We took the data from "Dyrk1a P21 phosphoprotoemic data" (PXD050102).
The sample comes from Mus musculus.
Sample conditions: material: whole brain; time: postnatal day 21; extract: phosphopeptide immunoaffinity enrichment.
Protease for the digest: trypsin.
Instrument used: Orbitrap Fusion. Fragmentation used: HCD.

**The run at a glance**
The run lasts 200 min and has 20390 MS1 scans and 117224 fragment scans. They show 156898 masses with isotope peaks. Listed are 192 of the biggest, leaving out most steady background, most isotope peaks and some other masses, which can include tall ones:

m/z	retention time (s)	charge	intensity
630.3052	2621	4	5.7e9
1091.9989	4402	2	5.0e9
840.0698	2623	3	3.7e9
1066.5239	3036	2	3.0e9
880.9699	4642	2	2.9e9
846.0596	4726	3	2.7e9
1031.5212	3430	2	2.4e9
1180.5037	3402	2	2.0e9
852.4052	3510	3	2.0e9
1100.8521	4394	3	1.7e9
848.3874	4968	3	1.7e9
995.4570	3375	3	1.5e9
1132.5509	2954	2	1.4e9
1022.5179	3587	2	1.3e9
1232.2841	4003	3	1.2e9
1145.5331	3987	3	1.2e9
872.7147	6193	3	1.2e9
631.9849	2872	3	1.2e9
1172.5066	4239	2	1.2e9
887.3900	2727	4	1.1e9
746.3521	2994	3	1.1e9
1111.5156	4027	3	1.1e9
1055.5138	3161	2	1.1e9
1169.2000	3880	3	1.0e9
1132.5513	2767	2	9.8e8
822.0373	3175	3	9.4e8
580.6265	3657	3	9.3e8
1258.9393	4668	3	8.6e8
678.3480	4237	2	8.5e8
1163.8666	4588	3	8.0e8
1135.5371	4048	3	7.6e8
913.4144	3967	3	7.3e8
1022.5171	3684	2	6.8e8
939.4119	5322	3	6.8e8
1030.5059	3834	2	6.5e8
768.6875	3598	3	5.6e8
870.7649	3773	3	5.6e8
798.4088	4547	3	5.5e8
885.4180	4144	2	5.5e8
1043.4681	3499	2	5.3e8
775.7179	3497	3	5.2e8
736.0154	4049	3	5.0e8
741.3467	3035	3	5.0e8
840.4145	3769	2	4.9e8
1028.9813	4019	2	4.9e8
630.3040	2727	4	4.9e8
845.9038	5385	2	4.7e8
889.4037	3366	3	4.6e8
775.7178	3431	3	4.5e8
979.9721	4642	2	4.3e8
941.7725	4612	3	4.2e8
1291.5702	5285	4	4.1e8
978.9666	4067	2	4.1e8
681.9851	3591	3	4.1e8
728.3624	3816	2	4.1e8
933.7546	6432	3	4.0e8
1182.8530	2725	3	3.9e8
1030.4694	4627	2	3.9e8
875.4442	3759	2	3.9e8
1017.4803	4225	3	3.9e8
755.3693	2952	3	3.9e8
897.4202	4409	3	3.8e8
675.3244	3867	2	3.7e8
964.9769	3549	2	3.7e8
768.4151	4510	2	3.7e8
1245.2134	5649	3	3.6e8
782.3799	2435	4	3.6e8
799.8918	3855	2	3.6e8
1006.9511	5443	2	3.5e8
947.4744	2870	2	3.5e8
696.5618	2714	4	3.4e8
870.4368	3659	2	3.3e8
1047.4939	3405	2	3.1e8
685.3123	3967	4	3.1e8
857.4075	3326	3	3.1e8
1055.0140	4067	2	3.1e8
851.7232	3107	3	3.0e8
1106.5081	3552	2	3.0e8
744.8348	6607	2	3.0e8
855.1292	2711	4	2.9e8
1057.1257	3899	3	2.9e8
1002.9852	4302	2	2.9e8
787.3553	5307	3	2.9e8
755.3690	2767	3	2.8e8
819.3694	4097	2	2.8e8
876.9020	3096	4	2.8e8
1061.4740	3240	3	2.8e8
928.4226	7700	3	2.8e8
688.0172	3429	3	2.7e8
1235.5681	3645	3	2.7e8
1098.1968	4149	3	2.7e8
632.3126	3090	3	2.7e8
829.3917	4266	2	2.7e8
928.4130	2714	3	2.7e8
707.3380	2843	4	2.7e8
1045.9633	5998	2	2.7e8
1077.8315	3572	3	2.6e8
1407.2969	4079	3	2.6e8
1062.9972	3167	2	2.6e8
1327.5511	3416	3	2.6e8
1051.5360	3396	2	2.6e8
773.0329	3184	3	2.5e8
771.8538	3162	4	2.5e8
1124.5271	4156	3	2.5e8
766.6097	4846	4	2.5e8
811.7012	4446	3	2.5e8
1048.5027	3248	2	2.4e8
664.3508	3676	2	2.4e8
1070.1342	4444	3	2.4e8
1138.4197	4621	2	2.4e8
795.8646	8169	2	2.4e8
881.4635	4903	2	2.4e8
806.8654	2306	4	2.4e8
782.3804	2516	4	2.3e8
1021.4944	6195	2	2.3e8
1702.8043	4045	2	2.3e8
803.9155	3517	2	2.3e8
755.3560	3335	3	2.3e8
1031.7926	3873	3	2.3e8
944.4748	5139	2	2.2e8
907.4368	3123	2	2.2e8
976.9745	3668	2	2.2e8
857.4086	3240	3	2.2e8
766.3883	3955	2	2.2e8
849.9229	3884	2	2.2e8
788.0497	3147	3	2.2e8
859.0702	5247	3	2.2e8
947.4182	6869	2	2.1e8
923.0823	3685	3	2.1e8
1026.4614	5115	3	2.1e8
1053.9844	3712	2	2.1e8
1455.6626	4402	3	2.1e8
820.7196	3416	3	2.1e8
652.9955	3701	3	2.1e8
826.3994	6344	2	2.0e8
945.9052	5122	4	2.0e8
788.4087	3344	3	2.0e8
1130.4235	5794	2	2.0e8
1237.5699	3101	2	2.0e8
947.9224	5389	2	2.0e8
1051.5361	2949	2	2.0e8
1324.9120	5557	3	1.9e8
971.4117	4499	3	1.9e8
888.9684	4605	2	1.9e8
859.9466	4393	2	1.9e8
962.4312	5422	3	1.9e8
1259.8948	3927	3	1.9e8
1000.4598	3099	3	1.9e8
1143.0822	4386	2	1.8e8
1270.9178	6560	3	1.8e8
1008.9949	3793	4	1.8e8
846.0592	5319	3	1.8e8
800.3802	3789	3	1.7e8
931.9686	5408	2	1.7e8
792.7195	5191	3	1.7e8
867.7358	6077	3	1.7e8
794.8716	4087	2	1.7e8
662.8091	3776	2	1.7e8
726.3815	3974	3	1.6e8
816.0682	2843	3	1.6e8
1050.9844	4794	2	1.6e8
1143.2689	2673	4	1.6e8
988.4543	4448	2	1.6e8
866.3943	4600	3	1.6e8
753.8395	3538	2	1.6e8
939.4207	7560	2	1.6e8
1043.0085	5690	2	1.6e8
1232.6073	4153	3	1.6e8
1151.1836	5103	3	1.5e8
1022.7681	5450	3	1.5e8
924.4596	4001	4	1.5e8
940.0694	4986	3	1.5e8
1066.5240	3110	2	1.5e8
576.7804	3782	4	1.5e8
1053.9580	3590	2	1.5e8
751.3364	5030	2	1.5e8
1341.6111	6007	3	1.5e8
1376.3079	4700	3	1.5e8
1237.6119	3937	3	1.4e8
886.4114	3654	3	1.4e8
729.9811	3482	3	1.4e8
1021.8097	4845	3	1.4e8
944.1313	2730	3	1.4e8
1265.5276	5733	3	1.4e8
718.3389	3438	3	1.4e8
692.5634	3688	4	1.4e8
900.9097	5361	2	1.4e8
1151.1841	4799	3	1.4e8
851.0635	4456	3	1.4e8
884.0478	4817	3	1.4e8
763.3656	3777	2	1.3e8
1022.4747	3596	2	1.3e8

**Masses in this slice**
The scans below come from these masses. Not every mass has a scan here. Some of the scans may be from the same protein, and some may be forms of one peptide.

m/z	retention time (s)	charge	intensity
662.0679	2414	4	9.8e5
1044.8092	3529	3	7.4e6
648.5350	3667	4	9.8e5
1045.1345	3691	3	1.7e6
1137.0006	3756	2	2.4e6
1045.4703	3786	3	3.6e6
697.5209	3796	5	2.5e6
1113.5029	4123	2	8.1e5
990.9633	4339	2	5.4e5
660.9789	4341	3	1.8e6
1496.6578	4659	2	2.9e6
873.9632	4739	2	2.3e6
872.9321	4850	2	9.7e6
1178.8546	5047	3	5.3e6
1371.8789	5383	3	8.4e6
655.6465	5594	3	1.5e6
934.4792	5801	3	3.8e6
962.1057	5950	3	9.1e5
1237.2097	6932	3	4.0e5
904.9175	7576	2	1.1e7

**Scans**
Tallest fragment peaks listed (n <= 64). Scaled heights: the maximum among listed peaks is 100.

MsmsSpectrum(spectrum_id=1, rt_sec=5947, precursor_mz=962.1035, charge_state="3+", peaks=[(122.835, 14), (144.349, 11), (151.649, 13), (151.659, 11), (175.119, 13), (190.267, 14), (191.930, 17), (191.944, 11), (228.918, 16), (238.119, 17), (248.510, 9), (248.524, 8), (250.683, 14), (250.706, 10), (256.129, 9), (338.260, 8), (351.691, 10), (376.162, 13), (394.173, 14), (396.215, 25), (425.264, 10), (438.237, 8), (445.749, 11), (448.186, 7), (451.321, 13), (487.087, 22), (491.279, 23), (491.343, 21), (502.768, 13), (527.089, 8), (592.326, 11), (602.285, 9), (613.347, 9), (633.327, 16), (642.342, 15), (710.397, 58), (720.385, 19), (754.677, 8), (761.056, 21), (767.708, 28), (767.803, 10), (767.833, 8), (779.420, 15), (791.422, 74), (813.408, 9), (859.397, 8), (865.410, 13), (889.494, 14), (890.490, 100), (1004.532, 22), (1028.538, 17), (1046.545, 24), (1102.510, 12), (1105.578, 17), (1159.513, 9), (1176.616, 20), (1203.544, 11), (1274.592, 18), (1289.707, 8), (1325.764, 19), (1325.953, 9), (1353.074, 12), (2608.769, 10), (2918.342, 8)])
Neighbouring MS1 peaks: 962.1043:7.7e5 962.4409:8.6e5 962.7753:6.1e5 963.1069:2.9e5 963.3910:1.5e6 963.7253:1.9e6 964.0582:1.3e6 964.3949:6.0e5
Peptide call: [TMTpro]-ADTQAVSS[Phospho]PASLATGS[Phospho]VS[Phospho]PSTHLR (confidence 60%); else [TMTpro]-ADTQAVS[Phospho]SPASLATGS[Phospho]VS[Phospho]PSTHLR (confidence 25%); else [TMTpro]-ADTQAVSSPAS[Phospho]LATGS[Phospho]VS[Phospho]PSTHLR (confidence 10%)
The doubt is over which residue is modified.
Fragment annotation for the leading candidate:
  175.12 y(1)
  238.12 int. PAS-H2O
  256.13 int. PAS
  425.26 y(3)
  491.28 b(2)
  592.33 b(3)
  602.29 y(11)-H3PO4^2
  613.35 y(5)
  710.40 y(6)
  720.39 b(4)
  779.42 y(7)-H3PO4
  791.42 b(5)
  890.49 b(6)
  1046.55 b(8)-H3PO4
  1102.51 y(10)-H3PO4
  1203.54 y(11)-H3PO4
  1274.59 y(12)-H3PO4

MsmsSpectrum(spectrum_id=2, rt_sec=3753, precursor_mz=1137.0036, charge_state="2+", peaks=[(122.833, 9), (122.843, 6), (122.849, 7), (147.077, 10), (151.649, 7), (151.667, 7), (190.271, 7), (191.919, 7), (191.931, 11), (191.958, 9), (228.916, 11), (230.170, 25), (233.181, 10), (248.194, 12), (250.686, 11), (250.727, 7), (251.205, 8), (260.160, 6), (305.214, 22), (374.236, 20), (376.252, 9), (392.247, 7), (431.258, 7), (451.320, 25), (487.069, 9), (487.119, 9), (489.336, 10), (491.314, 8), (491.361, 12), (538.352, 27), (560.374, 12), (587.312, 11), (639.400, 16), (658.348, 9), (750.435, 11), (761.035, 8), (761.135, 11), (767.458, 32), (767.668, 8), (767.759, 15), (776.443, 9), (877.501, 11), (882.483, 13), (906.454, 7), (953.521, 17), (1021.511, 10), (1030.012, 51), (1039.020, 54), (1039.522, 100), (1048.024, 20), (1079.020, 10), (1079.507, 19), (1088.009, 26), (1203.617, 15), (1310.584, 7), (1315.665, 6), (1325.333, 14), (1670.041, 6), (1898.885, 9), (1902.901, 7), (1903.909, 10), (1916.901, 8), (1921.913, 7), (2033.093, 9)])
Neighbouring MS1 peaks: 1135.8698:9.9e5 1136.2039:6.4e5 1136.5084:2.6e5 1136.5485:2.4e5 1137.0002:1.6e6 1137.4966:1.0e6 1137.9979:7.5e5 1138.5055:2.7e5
Peptide call: [TMTpro]-S[Phospho]GSS[Phospho]ASESYADQTSK[TMTpro] (confidence 25%); else [TMTpro]-SGS[Phospho]S[Phospho]ASESYADQTSK[TMTpro] (confidence 20%); else [TMTpro]-S[Phospho]GS[Phospho]SASESYADQTSK[TMTpro] (confidence 20%); else [TMTpro]-SGSS[Phospho]AS[Phospho]ESYADQTSK[TMTpro] (confidence 15%); else anything else (confidence 20%)
The doubt is over which residue is modified.
Fragment annotation for the leading candidate:
  305.21 cleaved tag
  431.26 b(2)-H3PO4
  451.32 y(1)
  538.35 y(2)
  639.40 y(3)
  750.44 y(4)-NH3
  767.46 y(4)
  882.48 y(5)
  953.52 y(6)
  1088.01 prec-H3PO4^2
  1203.62 y(8)

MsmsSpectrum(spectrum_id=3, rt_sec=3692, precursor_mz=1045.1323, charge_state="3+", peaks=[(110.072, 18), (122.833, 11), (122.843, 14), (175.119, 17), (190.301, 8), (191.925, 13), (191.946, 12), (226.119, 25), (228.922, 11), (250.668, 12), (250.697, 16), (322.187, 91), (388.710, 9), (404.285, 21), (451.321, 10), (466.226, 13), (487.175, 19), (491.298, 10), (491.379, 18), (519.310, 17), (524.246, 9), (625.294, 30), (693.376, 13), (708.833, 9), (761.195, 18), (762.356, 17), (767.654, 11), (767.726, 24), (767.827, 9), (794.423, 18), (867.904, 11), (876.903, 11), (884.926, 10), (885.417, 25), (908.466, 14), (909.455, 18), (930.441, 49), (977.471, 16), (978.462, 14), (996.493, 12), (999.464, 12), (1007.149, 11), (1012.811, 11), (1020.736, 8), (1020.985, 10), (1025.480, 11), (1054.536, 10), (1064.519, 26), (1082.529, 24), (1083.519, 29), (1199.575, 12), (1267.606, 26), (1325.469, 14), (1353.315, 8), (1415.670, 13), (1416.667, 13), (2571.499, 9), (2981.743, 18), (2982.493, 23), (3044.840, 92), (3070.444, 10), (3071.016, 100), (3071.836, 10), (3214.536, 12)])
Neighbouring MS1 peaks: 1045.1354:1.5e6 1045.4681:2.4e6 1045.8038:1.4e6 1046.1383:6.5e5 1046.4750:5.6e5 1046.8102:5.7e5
Peptide call: [TMTpro]-VDSSTNSSPSPQQSESLS[Phospho]PAHTSDFR with an M+1 precursor (confidence 98%)
Fragment annotation:
  110.07 imm(H)
  175.12 y(1)
  322.19 y(2)
  404.29 b(1)
  519.31 b(2)
  524.25 y(4)
  625.29 y(5)
  693.38 b(4)
  762.36 y(6)
  794.42 b(5)
  908.47 b(6)
  930.44 y(8)
  978.46 b(7)-NH3
  999.46 y(9)-H3PO4
  1054.54 a(8)
  1064.52 b(8)-H2O
  1082.53 b(8)
  1199.58 y(11)-H3PO4

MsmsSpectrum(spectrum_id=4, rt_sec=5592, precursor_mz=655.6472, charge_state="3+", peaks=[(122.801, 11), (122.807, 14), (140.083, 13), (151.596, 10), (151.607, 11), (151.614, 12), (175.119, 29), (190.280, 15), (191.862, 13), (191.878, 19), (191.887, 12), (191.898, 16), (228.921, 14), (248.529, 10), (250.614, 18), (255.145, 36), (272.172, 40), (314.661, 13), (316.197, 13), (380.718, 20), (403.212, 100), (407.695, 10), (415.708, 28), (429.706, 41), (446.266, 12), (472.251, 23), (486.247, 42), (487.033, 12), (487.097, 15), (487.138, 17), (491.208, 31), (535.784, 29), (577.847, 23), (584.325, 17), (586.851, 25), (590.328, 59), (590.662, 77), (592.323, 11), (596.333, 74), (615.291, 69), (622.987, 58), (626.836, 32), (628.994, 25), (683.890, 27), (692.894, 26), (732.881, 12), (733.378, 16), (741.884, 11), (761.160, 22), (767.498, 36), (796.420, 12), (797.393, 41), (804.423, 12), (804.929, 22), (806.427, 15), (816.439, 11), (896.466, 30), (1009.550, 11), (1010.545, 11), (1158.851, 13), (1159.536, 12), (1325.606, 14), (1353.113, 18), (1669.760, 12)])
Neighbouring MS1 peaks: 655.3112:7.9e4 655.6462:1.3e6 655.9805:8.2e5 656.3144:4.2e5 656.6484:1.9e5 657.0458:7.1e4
Peptide call: [TMTpro]-RS[Phospho]TELVLS[Phospho]PDMPR (confidence 75%); else [TMTpro]-RST[Phospho]ELVLS[Phospho]PDMPR (confidence 25%)
The doubt is over which residue is modified.
Fragment annotation for the leading candidate:
  175.12 y(1)
  255.15 y(2)-NH3
  272.17 y(2)
  314.66 b(2)^2
  316.20 b(3)-H3PO4^2
  380.72 b(4)-H3PO4^2
  403.21 y(3)
  429.71 b(4)^2
  486.25 b(5)^2
  535.78 b(6)^2
  592.32 b(7)^2
  615.29 y(5)
  622.99 prec-H3PO4^3
  626.84 b(8)-H3PO4^2
  732.88 b(10)-H3PO4^2
  733.38 b(10)-H3PO4^2 13C
  797.39 y(7)-H3PO4
  896.47 y(8)-H3PO4
  1009.55 y(9)-H3PO4
  1010.55 y(9)-H3PO4 13C

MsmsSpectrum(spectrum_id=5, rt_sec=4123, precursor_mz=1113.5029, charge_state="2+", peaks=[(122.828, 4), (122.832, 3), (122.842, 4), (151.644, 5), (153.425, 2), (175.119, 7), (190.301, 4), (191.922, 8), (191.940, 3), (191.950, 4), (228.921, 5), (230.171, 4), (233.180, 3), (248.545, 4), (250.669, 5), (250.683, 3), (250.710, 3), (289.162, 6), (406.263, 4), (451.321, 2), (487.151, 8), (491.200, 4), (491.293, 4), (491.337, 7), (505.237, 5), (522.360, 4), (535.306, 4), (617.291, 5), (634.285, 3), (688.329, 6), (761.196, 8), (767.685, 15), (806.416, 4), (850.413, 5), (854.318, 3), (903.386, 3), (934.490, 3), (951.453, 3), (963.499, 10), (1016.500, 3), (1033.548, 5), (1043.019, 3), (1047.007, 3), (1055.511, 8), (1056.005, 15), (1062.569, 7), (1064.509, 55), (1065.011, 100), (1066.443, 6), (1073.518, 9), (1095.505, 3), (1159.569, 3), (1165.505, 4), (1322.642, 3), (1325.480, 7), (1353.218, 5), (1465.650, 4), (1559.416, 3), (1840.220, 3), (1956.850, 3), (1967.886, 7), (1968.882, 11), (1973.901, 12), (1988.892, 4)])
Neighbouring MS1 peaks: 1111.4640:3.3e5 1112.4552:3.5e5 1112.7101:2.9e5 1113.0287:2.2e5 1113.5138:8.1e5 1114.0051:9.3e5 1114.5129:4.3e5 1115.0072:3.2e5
Peptide call: [TMTpro]-TEEGEIVYS[Phospho]AEESENR (confidence 90%)
Fragment annotation:
  175.12 y(1)
  289.16 y(2)
  406.26 b(1)
  505.24 y(4)
  535.31 b(2)
  634.29 y(5)
  850.41 b(5)
  903.39 y(8)-H3PO4
  963.50 b(6)
  1062.57 b(7)
  1064.51 prec-H3PO4^2
  1065.01 prec-H3PO4^2 13C
  1066.44 y(9)-H3PO4
  1165.51 y(10)-H3PO4

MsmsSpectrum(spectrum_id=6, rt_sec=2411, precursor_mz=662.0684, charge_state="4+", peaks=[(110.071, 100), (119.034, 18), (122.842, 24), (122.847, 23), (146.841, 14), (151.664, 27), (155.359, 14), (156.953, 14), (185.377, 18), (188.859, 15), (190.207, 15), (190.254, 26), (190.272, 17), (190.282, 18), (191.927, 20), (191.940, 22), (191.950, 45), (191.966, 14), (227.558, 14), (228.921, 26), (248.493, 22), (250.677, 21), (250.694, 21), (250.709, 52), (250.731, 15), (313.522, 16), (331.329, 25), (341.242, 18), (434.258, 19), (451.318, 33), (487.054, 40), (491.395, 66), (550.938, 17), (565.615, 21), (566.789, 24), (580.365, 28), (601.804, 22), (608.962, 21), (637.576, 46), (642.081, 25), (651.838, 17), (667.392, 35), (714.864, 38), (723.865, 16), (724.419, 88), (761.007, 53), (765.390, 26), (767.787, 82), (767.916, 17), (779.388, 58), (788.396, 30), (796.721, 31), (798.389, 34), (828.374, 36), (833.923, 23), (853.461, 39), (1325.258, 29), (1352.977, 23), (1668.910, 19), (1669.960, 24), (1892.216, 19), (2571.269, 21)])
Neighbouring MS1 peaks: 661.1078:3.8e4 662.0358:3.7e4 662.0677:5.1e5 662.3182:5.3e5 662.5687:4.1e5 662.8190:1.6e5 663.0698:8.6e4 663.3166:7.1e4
Peptide call: [TMTpro]-EC[Carbamidomethyl]LGRPDS[Phospho]LNEHEGSEK[TMTpro] (confidence 99%)
Fragment annotation:
  110.07 imm(H)
  434.26 b(1)
  451.32 y(1)
  566.79 b(7)^2
  580.37 y(2)
  637.58 prec-H3PO4^4
  667.39 y(3)
  714.86 b(10)-H3PO4^2
  724.42 y(4)
  779.39 b(11)-H3PO4^2
  828.37 b(11)^2
  853.46 y(5)

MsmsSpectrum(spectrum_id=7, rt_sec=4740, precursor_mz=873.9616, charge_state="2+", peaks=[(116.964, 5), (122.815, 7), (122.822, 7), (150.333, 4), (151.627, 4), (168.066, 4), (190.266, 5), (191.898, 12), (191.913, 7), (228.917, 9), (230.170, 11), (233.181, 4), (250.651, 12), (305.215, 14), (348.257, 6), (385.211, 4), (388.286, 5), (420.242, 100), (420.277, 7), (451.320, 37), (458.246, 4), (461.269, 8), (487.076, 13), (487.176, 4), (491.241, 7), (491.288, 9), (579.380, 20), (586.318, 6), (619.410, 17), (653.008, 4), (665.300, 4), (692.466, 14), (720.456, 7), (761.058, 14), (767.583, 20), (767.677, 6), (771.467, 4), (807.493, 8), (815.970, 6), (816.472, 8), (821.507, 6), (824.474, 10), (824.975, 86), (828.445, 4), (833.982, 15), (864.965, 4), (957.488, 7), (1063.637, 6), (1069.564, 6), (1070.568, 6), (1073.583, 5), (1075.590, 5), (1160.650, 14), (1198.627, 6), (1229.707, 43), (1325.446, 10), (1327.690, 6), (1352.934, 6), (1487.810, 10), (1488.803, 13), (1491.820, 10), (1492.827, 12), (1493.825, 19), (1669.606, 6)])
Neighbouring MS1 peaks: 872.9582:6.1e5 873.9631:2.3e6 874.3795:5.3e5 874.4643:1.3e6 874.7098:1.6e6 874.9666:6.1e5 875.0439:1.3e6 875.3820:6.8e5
Peptide call: [TMTpro]-DPS[Phospho]LEEIQK[TMTpro] (confidence 90%)
Fragment annotation:
  305.22 cleaved tag
  420.24 b(1)
  451.32 y(1)
  579.38 y(2)
  586.32 b(3)-H3PO4
  692.47 y(3)
  821.51 y(4)
  824.98 prec-H3PO4^2
  828.45 b(5)-H3PO4
  864.97 prec-H2O^2
  957.49 b(6)-H3PO4
  1063.64 y(6)
  1070.57 b(7)-H3PO4
  1198.63 b(8)-H3PO4
  1229.71 y(8)-H3PO4
  1327.69 y(8)

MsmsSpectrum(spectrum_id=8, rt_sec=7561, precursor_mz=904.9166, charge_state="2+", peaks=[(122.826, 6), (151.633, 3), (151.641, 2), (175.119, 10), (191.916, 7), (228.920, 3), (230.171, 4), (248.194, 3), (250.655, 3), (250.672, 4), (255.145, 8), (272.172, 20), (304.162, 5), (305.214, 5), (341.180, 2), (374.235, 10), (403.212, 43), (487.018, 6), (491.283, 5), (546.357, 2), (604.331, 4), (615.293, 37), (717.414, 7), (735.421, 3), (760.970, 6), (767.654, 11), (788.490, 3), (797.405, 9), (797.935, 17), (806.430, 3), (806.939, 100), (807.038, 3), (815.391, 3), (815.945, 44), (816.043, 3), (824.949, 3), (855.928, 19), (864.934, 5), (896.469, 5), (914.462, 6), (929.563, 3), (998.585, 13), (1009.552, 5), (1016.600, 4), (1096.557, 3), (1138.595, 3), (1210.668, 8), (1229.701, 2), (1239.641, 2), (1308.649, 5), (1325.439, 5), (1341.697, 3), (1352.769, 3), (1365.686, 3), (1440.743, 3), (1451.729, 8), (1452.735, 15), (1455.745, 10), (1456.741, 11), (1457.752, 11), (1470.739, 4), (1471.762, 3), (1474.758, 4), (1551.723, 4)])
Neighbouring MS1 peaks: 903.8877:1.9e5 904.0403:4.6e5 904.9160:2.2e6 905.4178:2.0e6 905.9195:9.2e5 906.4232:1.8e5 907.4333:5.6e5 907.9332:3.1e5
Peptide call: [TMTpro]-S[Phospho]TELVLS[Phospho]PDMPR (confidence 98%)
Fragment annotation:
  175.12 y(1)
  255.15 y(2)-NH3
  272.17 y(2)
  305.21 cleaved tag
  403.21 y(3)
  604.33 b(3)-H3PO4
  615.29 y(5)
  717.41 b(4)-H3PO4
  797.41 y(7)-H3PO4
  815.39 b(4)
  855.93 prec-H3PO4^2
  896.47 y(8)-H3PO4
  914.46 b(5)
  929.56 b(6)-H3PO4
  1009.55 y(9)-H3PO4
  1096.56 b(7)-H3PO4
  1138.60 y(10)-H3PO4
  1239.64 y(11)-H3PO4
  1308.65 b(9)-H3PO4

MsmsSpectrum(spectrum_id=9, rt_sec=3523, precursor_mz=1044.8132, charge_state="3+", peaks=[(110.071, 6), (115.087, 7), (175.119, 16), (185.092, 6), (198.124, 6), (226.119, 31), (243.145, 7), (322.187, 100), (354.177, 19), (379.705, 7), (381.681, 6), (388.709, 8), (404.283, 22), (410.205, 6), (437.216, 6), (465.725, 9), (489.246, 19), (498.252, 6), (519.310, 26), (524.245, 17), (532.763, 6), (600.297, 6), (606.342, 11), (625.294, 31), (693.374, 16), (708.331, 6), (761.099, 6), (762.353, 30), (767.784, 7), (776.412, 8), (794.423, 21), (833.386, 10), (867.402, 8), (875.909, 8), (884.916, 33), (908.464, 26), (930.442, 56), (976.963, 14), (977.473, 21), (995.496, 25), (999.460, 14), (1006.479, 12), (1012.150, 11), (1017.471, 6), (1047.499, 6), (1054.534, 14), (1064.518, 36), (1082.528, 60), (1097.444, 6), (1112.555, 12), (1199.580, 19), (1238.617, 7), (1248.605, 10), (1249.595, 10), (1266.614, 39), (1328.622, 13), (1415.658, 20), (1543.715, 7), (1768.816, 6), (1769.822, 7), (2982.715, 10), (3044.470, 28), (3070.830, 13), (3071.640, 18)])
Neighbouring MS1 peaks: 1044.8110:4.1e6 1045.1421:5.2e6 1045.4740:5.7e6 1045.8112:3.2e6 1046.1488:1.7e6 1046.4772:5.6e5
Peptide call: [TMTpro]-VDSSTNSSPSPQQSESLS[Phospho]PAHTSDFR (confidence 99%)
Fragment annotation:
  110.07 imm(H)
  175.12 y(1)
  185.09 int. SP
  198.12 int. PQ-CO
  226.12 int. PQ
  322.19 y(2)
  354.18 int. PQQ
  381.68 y(6)^2
  404.28 b(1)
  410.21 int. PSPQ
  437.22 y(3)
  465.73 y(8)^2
  519.31 b(2)
  524.25 y(4)
  600.30 y(11)-H3PO4^2
  606.34 b(3)
  625.29 y(5)
  693.37 b(4)
  708.33 y(13)-H3PO4^2
  762.35 y(6)
  776.41 b(5)-H2O
  794.42 b(5)
  833.39 y(7)
  884.92 y(16)-H3PO4^2
  908.46 b(6)
  930.44 y(8)
  976.96 y(18)-H3PO4^2
  977.47 y(18)-H3PO4^2 13C
  995.50 b(7)
  999.46 y(9)-H3PO4
  1012.15 prec-H3PO4^3
  1054.53 a(8)
  1064.52 b(8)-H2O
  1082.53 b(8)
  1097.44 y(9)
  1112.56 y(10)-H3PO4
  1199.58 y(11)-H3PO4
  1238.62 a(10)
  1248.61 b(10)-H2O
  1249.60 b(10)-NH3
  1266.61 b(10)
  1328.62 y(12)-H3PO4
  1415.66 y(13)-H3PO4
  1543.72 y(14)-H3PO4
  1768.82 y(16)-H3PO4
  1769.82 y(16)-H3PO4 13C

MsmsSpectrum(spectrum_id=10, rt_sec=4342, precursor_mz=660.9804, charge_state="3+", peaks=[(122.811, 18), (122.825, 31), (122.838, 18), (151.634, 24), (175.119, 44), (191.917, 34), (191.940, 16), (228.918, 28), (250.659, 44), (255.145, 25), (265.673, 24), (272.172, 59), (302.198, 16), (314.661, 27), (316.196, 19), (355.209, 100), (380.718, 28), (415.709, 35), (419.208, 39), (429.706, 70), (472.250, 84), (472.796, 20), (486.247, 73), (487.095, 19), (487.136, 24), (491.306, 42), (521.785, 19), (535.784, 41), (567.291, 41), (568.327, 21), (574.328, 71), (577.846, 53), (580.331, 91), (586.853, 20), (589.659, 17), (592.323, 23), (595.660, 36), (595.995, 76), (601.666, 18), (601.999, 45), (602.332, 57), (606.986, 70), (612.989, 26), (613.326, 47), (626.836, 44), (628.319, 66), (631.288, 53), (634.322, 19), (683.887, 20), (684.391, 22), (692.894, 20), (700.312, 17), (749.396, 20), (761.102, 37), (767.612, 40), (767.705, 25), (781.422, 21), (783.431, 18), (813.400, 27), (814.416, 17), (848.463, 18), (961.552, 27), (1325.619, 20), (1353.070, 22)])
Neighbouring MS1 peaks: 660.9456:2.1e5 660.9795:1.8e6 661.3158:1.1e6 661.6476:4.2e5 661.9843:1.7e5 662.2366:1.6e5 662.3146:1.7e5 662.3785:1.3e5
Peptide call: [TMTpro]-RS[Phospho]TELVLS[Phospho]PDM[Oxidation]PR (confidence 95%)
Fragment annotation:
  175.12 y(1)
  255.15 y(2)-NH3
  265.67 b(2)-H3PO4^2
  272.17 y(2)
  314.66 b(2)^2
  316.20 b(3)-H3PO4^2
  355.21 y(3)-CH4SO
  380.72 b(4)-H3PO4^2
  419.21 y(3)
  429.71 b(4)^2
  486.25 b(5)^2
  535.78 b(6)^2
  567.29 y(5)-CH4SO
  592.32 b(7)^2
  626.84 b(8)-H3PO4^2
  628.32 b(2)
  631.29 y(5)
  700.31 y(6)-H3PO4
  813.40 y(7)-H3PO4

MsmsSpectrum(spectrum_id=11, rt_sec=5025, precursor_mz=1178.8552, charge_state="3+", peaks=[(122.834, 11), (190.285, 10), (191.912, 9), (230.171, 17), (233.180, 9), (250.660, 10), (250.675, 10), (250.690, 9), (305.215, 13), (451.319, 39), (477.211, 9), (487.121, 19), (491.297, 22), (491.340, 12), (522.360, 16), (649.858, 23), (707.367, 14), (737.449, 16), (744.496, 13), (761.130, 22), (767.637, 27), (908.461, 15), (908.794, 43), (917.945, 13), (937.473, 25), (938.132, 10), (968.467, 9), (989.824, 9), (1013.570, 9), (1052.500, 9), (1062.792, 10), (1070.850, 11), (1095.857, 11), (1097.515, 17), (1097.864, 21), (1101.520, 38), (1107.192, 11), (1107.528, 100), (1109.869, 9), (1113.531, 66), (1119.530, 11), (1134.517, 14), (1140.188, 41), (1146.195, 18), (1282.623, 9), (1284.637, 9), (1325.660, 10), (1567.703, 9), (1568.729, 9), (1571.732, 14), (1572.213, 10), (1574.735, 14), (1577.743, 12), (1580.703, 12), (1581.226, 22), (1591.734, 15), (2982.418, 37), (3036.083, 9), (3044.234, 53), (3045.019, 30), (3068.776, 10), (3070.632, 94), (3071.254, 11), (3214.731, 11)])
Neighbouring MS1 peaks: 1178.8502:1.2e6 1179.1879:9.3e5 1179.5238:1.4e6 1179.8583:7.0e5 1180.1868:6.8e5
Peptide call: [Acetyl]-S[Phospho]SSSSSS[Phospho]PK[TMTpro]EETYEEDREFESQAK[TMTpro] (confidence 10%); else [Acetyl]-SS[Phospho]SSSSS[Phospho]PK[TMTpro]EETYEEDREFESQAK[TMTpro] (confidence 10%); else [Acetyl]-SSSS[Phospho]SSS[Phospho]PK[TMTpro]EETYEEDREFESQAK[TMTpro] (confidence 10%); else [Acetyl]-SSS[Phospho]SSSS[Phospho]PK[TMTpro]EETYEEDREFESQAK[TMTpro] (confidence 5%); else anything else (confidence 65%)
The doubt is over which residue is modified.
Fragment annotation for the leading candidate:
  305.22 cleaved tag
  451.32 y(1)
  522.36 y(2)
  649.86 y(8)^2
  707.37 y(9)^2
  737.45 y(4)
  917.95 y(12)^2
  968.47 y(13)^2
  1013.57 y(6)
  1097.52 y(15)^2
  1146.20 prec-H3PO4^3
  1567.70 y(21)-NH3^2

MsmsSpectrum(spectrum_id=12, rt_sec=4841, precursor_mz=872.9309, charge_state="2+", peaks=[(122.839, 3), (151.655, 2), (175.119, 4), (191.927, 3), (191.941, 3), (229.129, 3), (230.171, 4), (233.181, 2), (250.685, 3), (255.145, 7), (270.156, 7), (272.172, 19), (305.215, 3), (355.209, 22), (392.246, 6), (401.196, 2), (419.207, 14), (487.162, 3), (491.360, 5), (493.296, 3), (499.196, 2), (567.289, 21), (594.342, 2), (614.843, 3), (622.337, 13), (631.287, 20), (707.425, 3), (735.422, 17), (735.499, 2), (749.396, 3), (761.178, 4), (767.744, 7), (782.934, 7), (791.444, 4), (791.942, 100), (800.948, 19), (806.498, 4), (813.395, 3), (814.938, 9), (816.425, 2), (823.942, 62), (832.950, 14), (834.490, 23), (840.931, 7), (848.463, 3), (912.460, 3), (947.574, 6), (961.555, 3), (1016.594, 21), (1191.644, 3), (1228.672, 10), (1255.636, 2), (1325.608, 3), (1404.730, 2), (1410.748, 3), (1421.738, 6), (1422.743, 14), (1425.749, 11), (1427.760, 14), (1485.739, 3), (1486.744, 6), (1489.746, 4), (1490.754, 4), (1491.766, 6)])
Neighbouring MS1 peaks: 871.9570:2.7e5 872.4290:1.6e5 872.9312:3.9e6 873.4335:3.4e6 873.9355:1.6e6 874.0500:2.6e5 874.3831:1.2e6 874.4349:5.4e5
Relative to scan 10, this peptide measures about 236.07 Da lighter. Recurring here: scan 10's y(1), y(2), y(3) and y(5). Shifted by that mass: that scan's b(2) to 392.25 (b(1) here).
Peptide call: [TMTpro]-STELVLS[Phospho]PDM[Oxidation]PR (confidence 99%)
Fragment annotation:
  175.12 y(1)
  255.15 y(2)-NH3
  272.17 y(2)
  305.22 cleaved tag
  355.21 y(3)-CH4SO
  392.25 b(1)
  401.20 y(3)-H2O
  419.21 y(3)
  493.30 b(2)
  567.29 y(5)-CH4SO
  594.34 a(3)
  622.34 b(3)
  631.29 y(5)
  707.43 a(4)
  735.42 b(4)
  806.50 a(5)
  813.40 y(7)-H3PO4
  823.94 prec-H3PO4^2
  834.49 b(5)
  840.93 prec-CH4SO^2
  912.46 y(8)-H3PO4
  947.57 b(6)
  1016.59 b(7)-H3PO4
  1228.67 b(9)-H3PO4
  1255.64 y(11)-H3PO4

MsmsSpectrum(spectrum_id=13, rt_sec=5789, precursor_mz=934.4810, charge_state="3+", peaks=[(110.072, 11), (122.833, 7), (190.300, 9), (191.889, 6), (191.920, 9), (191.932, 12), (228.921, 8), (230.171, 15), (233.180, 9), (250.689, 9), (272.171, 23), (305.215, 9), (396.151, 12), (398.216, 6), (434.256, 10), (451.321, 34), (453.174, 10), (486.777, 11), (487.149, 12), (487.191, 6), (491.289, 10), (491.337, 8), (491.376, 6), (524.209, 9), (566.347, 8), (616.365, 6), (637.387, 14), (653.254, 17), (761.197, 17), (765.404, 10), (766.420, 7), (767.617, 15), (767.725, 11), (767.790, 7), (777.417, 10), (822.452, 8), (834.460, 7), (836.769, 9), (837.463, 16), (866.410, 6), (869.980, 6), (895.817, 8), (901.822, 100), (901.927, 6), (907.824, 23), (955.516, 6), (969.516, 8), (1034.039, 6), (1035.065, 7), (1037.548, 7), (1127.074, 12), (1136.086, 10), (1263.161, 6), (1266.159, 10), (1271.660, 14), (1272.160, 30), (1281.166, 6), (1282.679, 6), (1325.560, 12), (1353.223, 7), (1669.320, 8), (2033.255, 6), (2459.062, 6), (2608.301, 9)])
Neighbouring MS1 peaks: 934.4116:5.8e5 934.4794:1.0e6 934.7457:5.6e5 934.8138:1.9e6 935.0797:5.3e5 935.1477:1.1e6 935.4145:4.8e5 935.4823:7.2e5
Peptide call: [TMTpro]-ELS[Phospho]AERPLNEQIAEAEADK[TMTpro] (confidence 99%)
Fragment annotation:
  305.22 cleaved tag
  434.26 b(1)
  451.32 y(1)
  486.78 b(6)-H3PO4^2
  566.35 y(2)
  616.37 b(3)-H3PO4
  637.39 y(3)
  766.42 y(4)
  777.42 b(11)-H3PO4^2
  837.46 y(5)
  901.82 prec-H3PO4^3
  969.52 b(15)-H3PO4^2
  1034.04 b(16)-H3PO4^2
  1037.55 y(7)
  1127.07 b(18)-H3PO4^2

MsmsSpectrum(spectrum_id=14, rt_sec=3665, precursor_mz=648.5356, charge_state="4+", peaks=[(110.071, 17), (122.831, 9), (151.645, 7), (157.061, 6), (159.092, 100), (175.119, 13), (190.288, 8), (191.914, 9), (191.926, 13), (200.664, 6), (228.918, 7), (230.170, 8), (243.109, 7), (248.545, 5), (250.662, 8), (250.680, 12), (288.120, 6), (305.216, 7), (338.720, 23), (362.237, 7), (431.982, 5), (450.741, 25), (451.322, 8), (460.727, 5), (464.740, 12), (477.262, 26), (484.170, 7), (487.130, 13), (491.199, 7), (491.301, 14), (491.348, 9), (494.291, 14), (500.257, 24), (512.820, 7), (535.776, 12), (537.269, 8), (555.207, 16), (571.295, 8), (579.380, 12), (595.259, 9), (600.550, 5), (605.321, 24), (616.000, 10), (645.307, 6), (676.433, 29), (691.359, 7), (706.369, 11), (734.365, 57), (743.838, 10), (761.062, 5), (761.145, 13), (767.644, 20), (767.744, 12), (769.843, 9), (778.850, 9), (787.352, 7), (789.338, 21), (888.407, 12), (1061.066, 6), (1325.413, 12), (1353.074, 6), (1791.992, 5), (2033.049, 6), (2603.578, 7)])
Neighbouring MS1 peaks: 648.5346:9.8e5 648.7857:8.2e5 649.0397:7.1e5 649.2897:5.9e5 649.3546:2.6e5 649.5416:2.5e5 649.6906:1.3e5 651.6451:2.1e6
Peptide call: [TMTpro]-GDQEWSS[Phospho]ETDALVGHHQSHS (confidence 60%); else [TMTpro]-GDQEWSSET[Phospho]DALVGHHQSHS (confidence 25%); else [TMTpro]-GDQEWS[Phospho]SETDALVGHHQSHS (confidence 10%)
The doubt is over which residue is modified.
Fragment annotation for the leading candidate:
  110.07 imm(H)
  159.09 imm(W)
  243.11 y(2)
  288.12 int. TDA
  305.22 cleaved tag
  362.24 b(1)
  477.26 b(2)
  595.26 y(5)
  605.32 b(3)
  706.37 a(4)
  734.37 b(4)
  743.84 y(14)-H3PO4^2
  787.35 y(15)-H3PO4^2
  789.34 y(7)
  888.41 y(8)

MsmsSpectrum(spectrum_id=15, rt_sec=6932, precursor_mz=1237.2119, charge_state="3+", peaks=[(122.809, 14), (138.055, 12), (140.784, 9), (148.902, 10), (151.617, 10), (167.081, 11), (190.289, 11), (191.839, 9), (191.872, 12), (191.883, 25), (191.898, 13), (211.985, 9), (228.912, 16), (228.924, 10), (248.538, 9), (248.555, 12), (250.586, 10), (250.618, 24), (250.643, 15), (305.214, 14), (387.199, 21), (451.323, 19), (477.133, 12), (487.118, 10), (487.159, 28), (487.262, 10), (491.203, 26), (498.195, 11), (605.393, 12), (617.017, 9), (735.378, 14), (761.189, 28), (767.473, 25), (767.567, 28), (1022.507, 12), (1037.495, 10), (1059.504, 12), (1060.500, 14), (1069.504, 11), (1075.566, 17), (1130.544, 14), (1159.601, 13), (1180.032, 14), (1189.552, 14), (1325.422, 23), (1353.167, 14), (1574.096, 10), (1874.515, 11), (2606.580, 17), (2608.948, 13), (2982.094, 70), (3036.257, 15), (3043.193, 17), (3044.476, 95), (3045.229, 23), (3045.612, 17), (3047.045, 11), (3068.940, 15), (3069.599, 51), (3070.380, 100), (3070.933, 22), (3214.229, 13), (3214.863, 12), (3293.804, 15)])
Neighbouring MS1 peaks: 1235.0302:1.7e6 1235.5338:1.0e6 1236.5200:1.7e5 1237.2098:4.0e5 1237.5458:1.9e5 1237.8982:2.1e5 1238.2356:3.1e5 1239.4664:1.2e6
Peptide call: no peptide assigned

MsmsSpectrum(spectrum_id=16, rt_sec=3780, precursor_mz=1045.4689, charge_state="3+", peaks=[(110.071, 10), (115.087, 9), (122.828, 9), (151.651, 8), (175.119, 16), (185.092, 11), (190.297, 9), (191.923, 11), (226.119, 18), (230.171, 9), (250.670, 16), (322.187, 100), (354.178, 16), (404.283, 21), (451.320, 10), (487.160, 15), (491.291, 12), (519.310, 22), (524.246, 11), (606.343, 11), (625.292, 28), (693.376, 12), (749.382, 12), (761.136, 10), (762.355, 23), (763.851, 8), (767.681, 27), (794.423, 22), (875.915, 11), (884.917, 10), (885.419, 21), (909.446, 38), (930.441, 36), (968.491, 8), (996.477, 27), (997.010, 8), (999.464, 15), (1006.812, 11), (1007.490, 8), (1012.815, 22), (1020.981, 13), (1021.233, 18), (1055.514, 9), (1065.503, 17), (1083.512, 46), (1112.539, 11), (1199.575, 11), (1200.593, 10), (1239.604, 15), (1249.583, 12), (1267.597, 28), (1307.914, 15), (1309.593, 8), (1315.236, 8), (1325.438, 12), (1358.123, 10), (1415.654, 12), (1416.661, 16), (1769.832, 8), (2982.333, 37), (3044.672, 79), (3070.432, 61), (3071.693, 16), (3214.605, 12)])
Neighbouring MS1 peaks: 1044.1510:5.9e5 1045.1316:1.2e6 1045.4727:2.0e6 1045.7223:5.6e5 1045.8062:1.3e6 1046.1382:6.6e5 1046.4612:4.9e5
Peptide call: [TMTpro]-VDSSTNSSPSPQQSESLS[Phospho]PAHTSDFR with an M+2 precursor (confidence 98%)
Fragment annotation:
  110.07 imm(H)
  175.12 y(1)
  322.19 y(2)
  354.18 int. PQQ
  404.28 b(1)
  519.31 b(2)
  524.25 y(4)
  606.34 b(3)
  625.29 y(5)
  693.38 b(4)
  762.36 y(6)
  794.42 b(5)
  884.92 y(16)-H3PO4^2
  885.42 y(16)-H3PO4^2 13C
  930.44 y(8)
  999.46 y(9)-H3PO4
  1065.50 b(8)-NH3
  1112.54 y(10)-H3PO4
  1199.58 y(11)-H3PO4
  1249.58 b(10)-NH3
  1415.65 y(13)-H3PO4
  1416.66 y(13)-H3PO4 13C

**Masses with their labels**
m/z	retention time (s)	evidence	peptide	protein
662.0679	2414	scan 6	[TMTpro]-EC[Carbamidomethyl]LGRPDS[Phospho]LNEHEGSEK[TMTpro]	Rb1cc1
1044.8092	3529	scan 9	[TMTpro]-VDSSTNSSPSPQQSESLS[Phospho]PAHTSDFR	Bcl7b
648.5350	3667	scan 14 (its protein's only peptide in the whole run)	[TMTpro]-GDQEWSS[Phospho]ETDALVGHHQSHS (site uncertain)	Tmem179b (rests on one peptide)
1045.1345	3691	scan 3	[TMTpro]-VDSSTNSSPSPQQSESLS[Phospho]PAHTSDFR with an M+1 precursor	Bcl7b
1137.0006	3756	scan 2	[TMTpro]-S[Phospho]GSS[Phospho]ASESYADQTSK[TMTpro] (only a guess)	a variant or close relative of Ythdc1, if the peptide is right
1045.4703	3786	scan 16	[TMTpro]-VDSSTNSSPSPQQSESLS[Phospho]PAHTSDFR with an M+2 precursor	Bcl7b
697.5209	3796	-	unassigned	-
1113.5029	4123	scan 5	[TMTpro]-TEEGEIVYS[Phospho]AEESENR	Hnrnpll
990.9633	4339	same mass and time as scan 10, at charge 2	[TMTpro]-RS[Phospho]TELVLS[Phospho]PDM[Oxidation]PR	Rb1cc1
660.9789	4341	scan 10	[TMTpro]-RS[Phospho]TELVLS[Phospho]PDM[Oxidation]PR	Rb1cc1
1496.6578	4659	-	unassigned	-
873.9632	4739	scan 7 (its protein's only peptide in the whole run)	[TMTpro]-DPS[Phospho]LEEIQK[TMTpro]	Stmn4 (rests on one peptide)
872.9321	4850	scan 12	[TMTpro]-STELVLS[Phospho]PDM[Oxidation]PR	Rb1cc1
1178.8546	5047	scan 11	[Acetyl]-S[Phospho]SSSSSS[Phospho]PK[TMTpro]EETYEEDREFESQAK[TMTpro] (only a guess)	Hnrnpll, if the peptide is right
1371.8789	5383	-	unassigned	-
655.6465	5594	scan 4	[TMTpro]-RS[Phospho]TELVLS[Phospho]PDMPR (site uncertain)	Rb1cc1
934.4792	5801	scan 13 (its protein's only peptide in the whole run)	[TMTpro]-ELS[Phospho]AERPLNEQIAEAEADK[TMTpro]	Scg3 (rests on one peptide)
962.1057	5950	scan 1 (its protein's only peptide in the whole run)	[TMTpro]-ADTQAVSS[Phospho]PASLATGS[Phospho]VS[Phospho]PSTHLR (site uncertain)	Rps6kc1 (rests on one peptide)
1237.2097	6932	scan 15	unassigned	-
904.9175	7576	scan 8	[TMTpro]-S[Phospho]TELVLS[Phospho]PDMPR	Rb1cc1

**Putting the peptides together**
- Scans 4, 6, 8, 10 and 12: 3 peptides of RB1-inducible coiled-coil protein 1 (Rb1cc1, Q9ESK9). These scans cover residues 215-231 and 236-248 of its 1588 residues.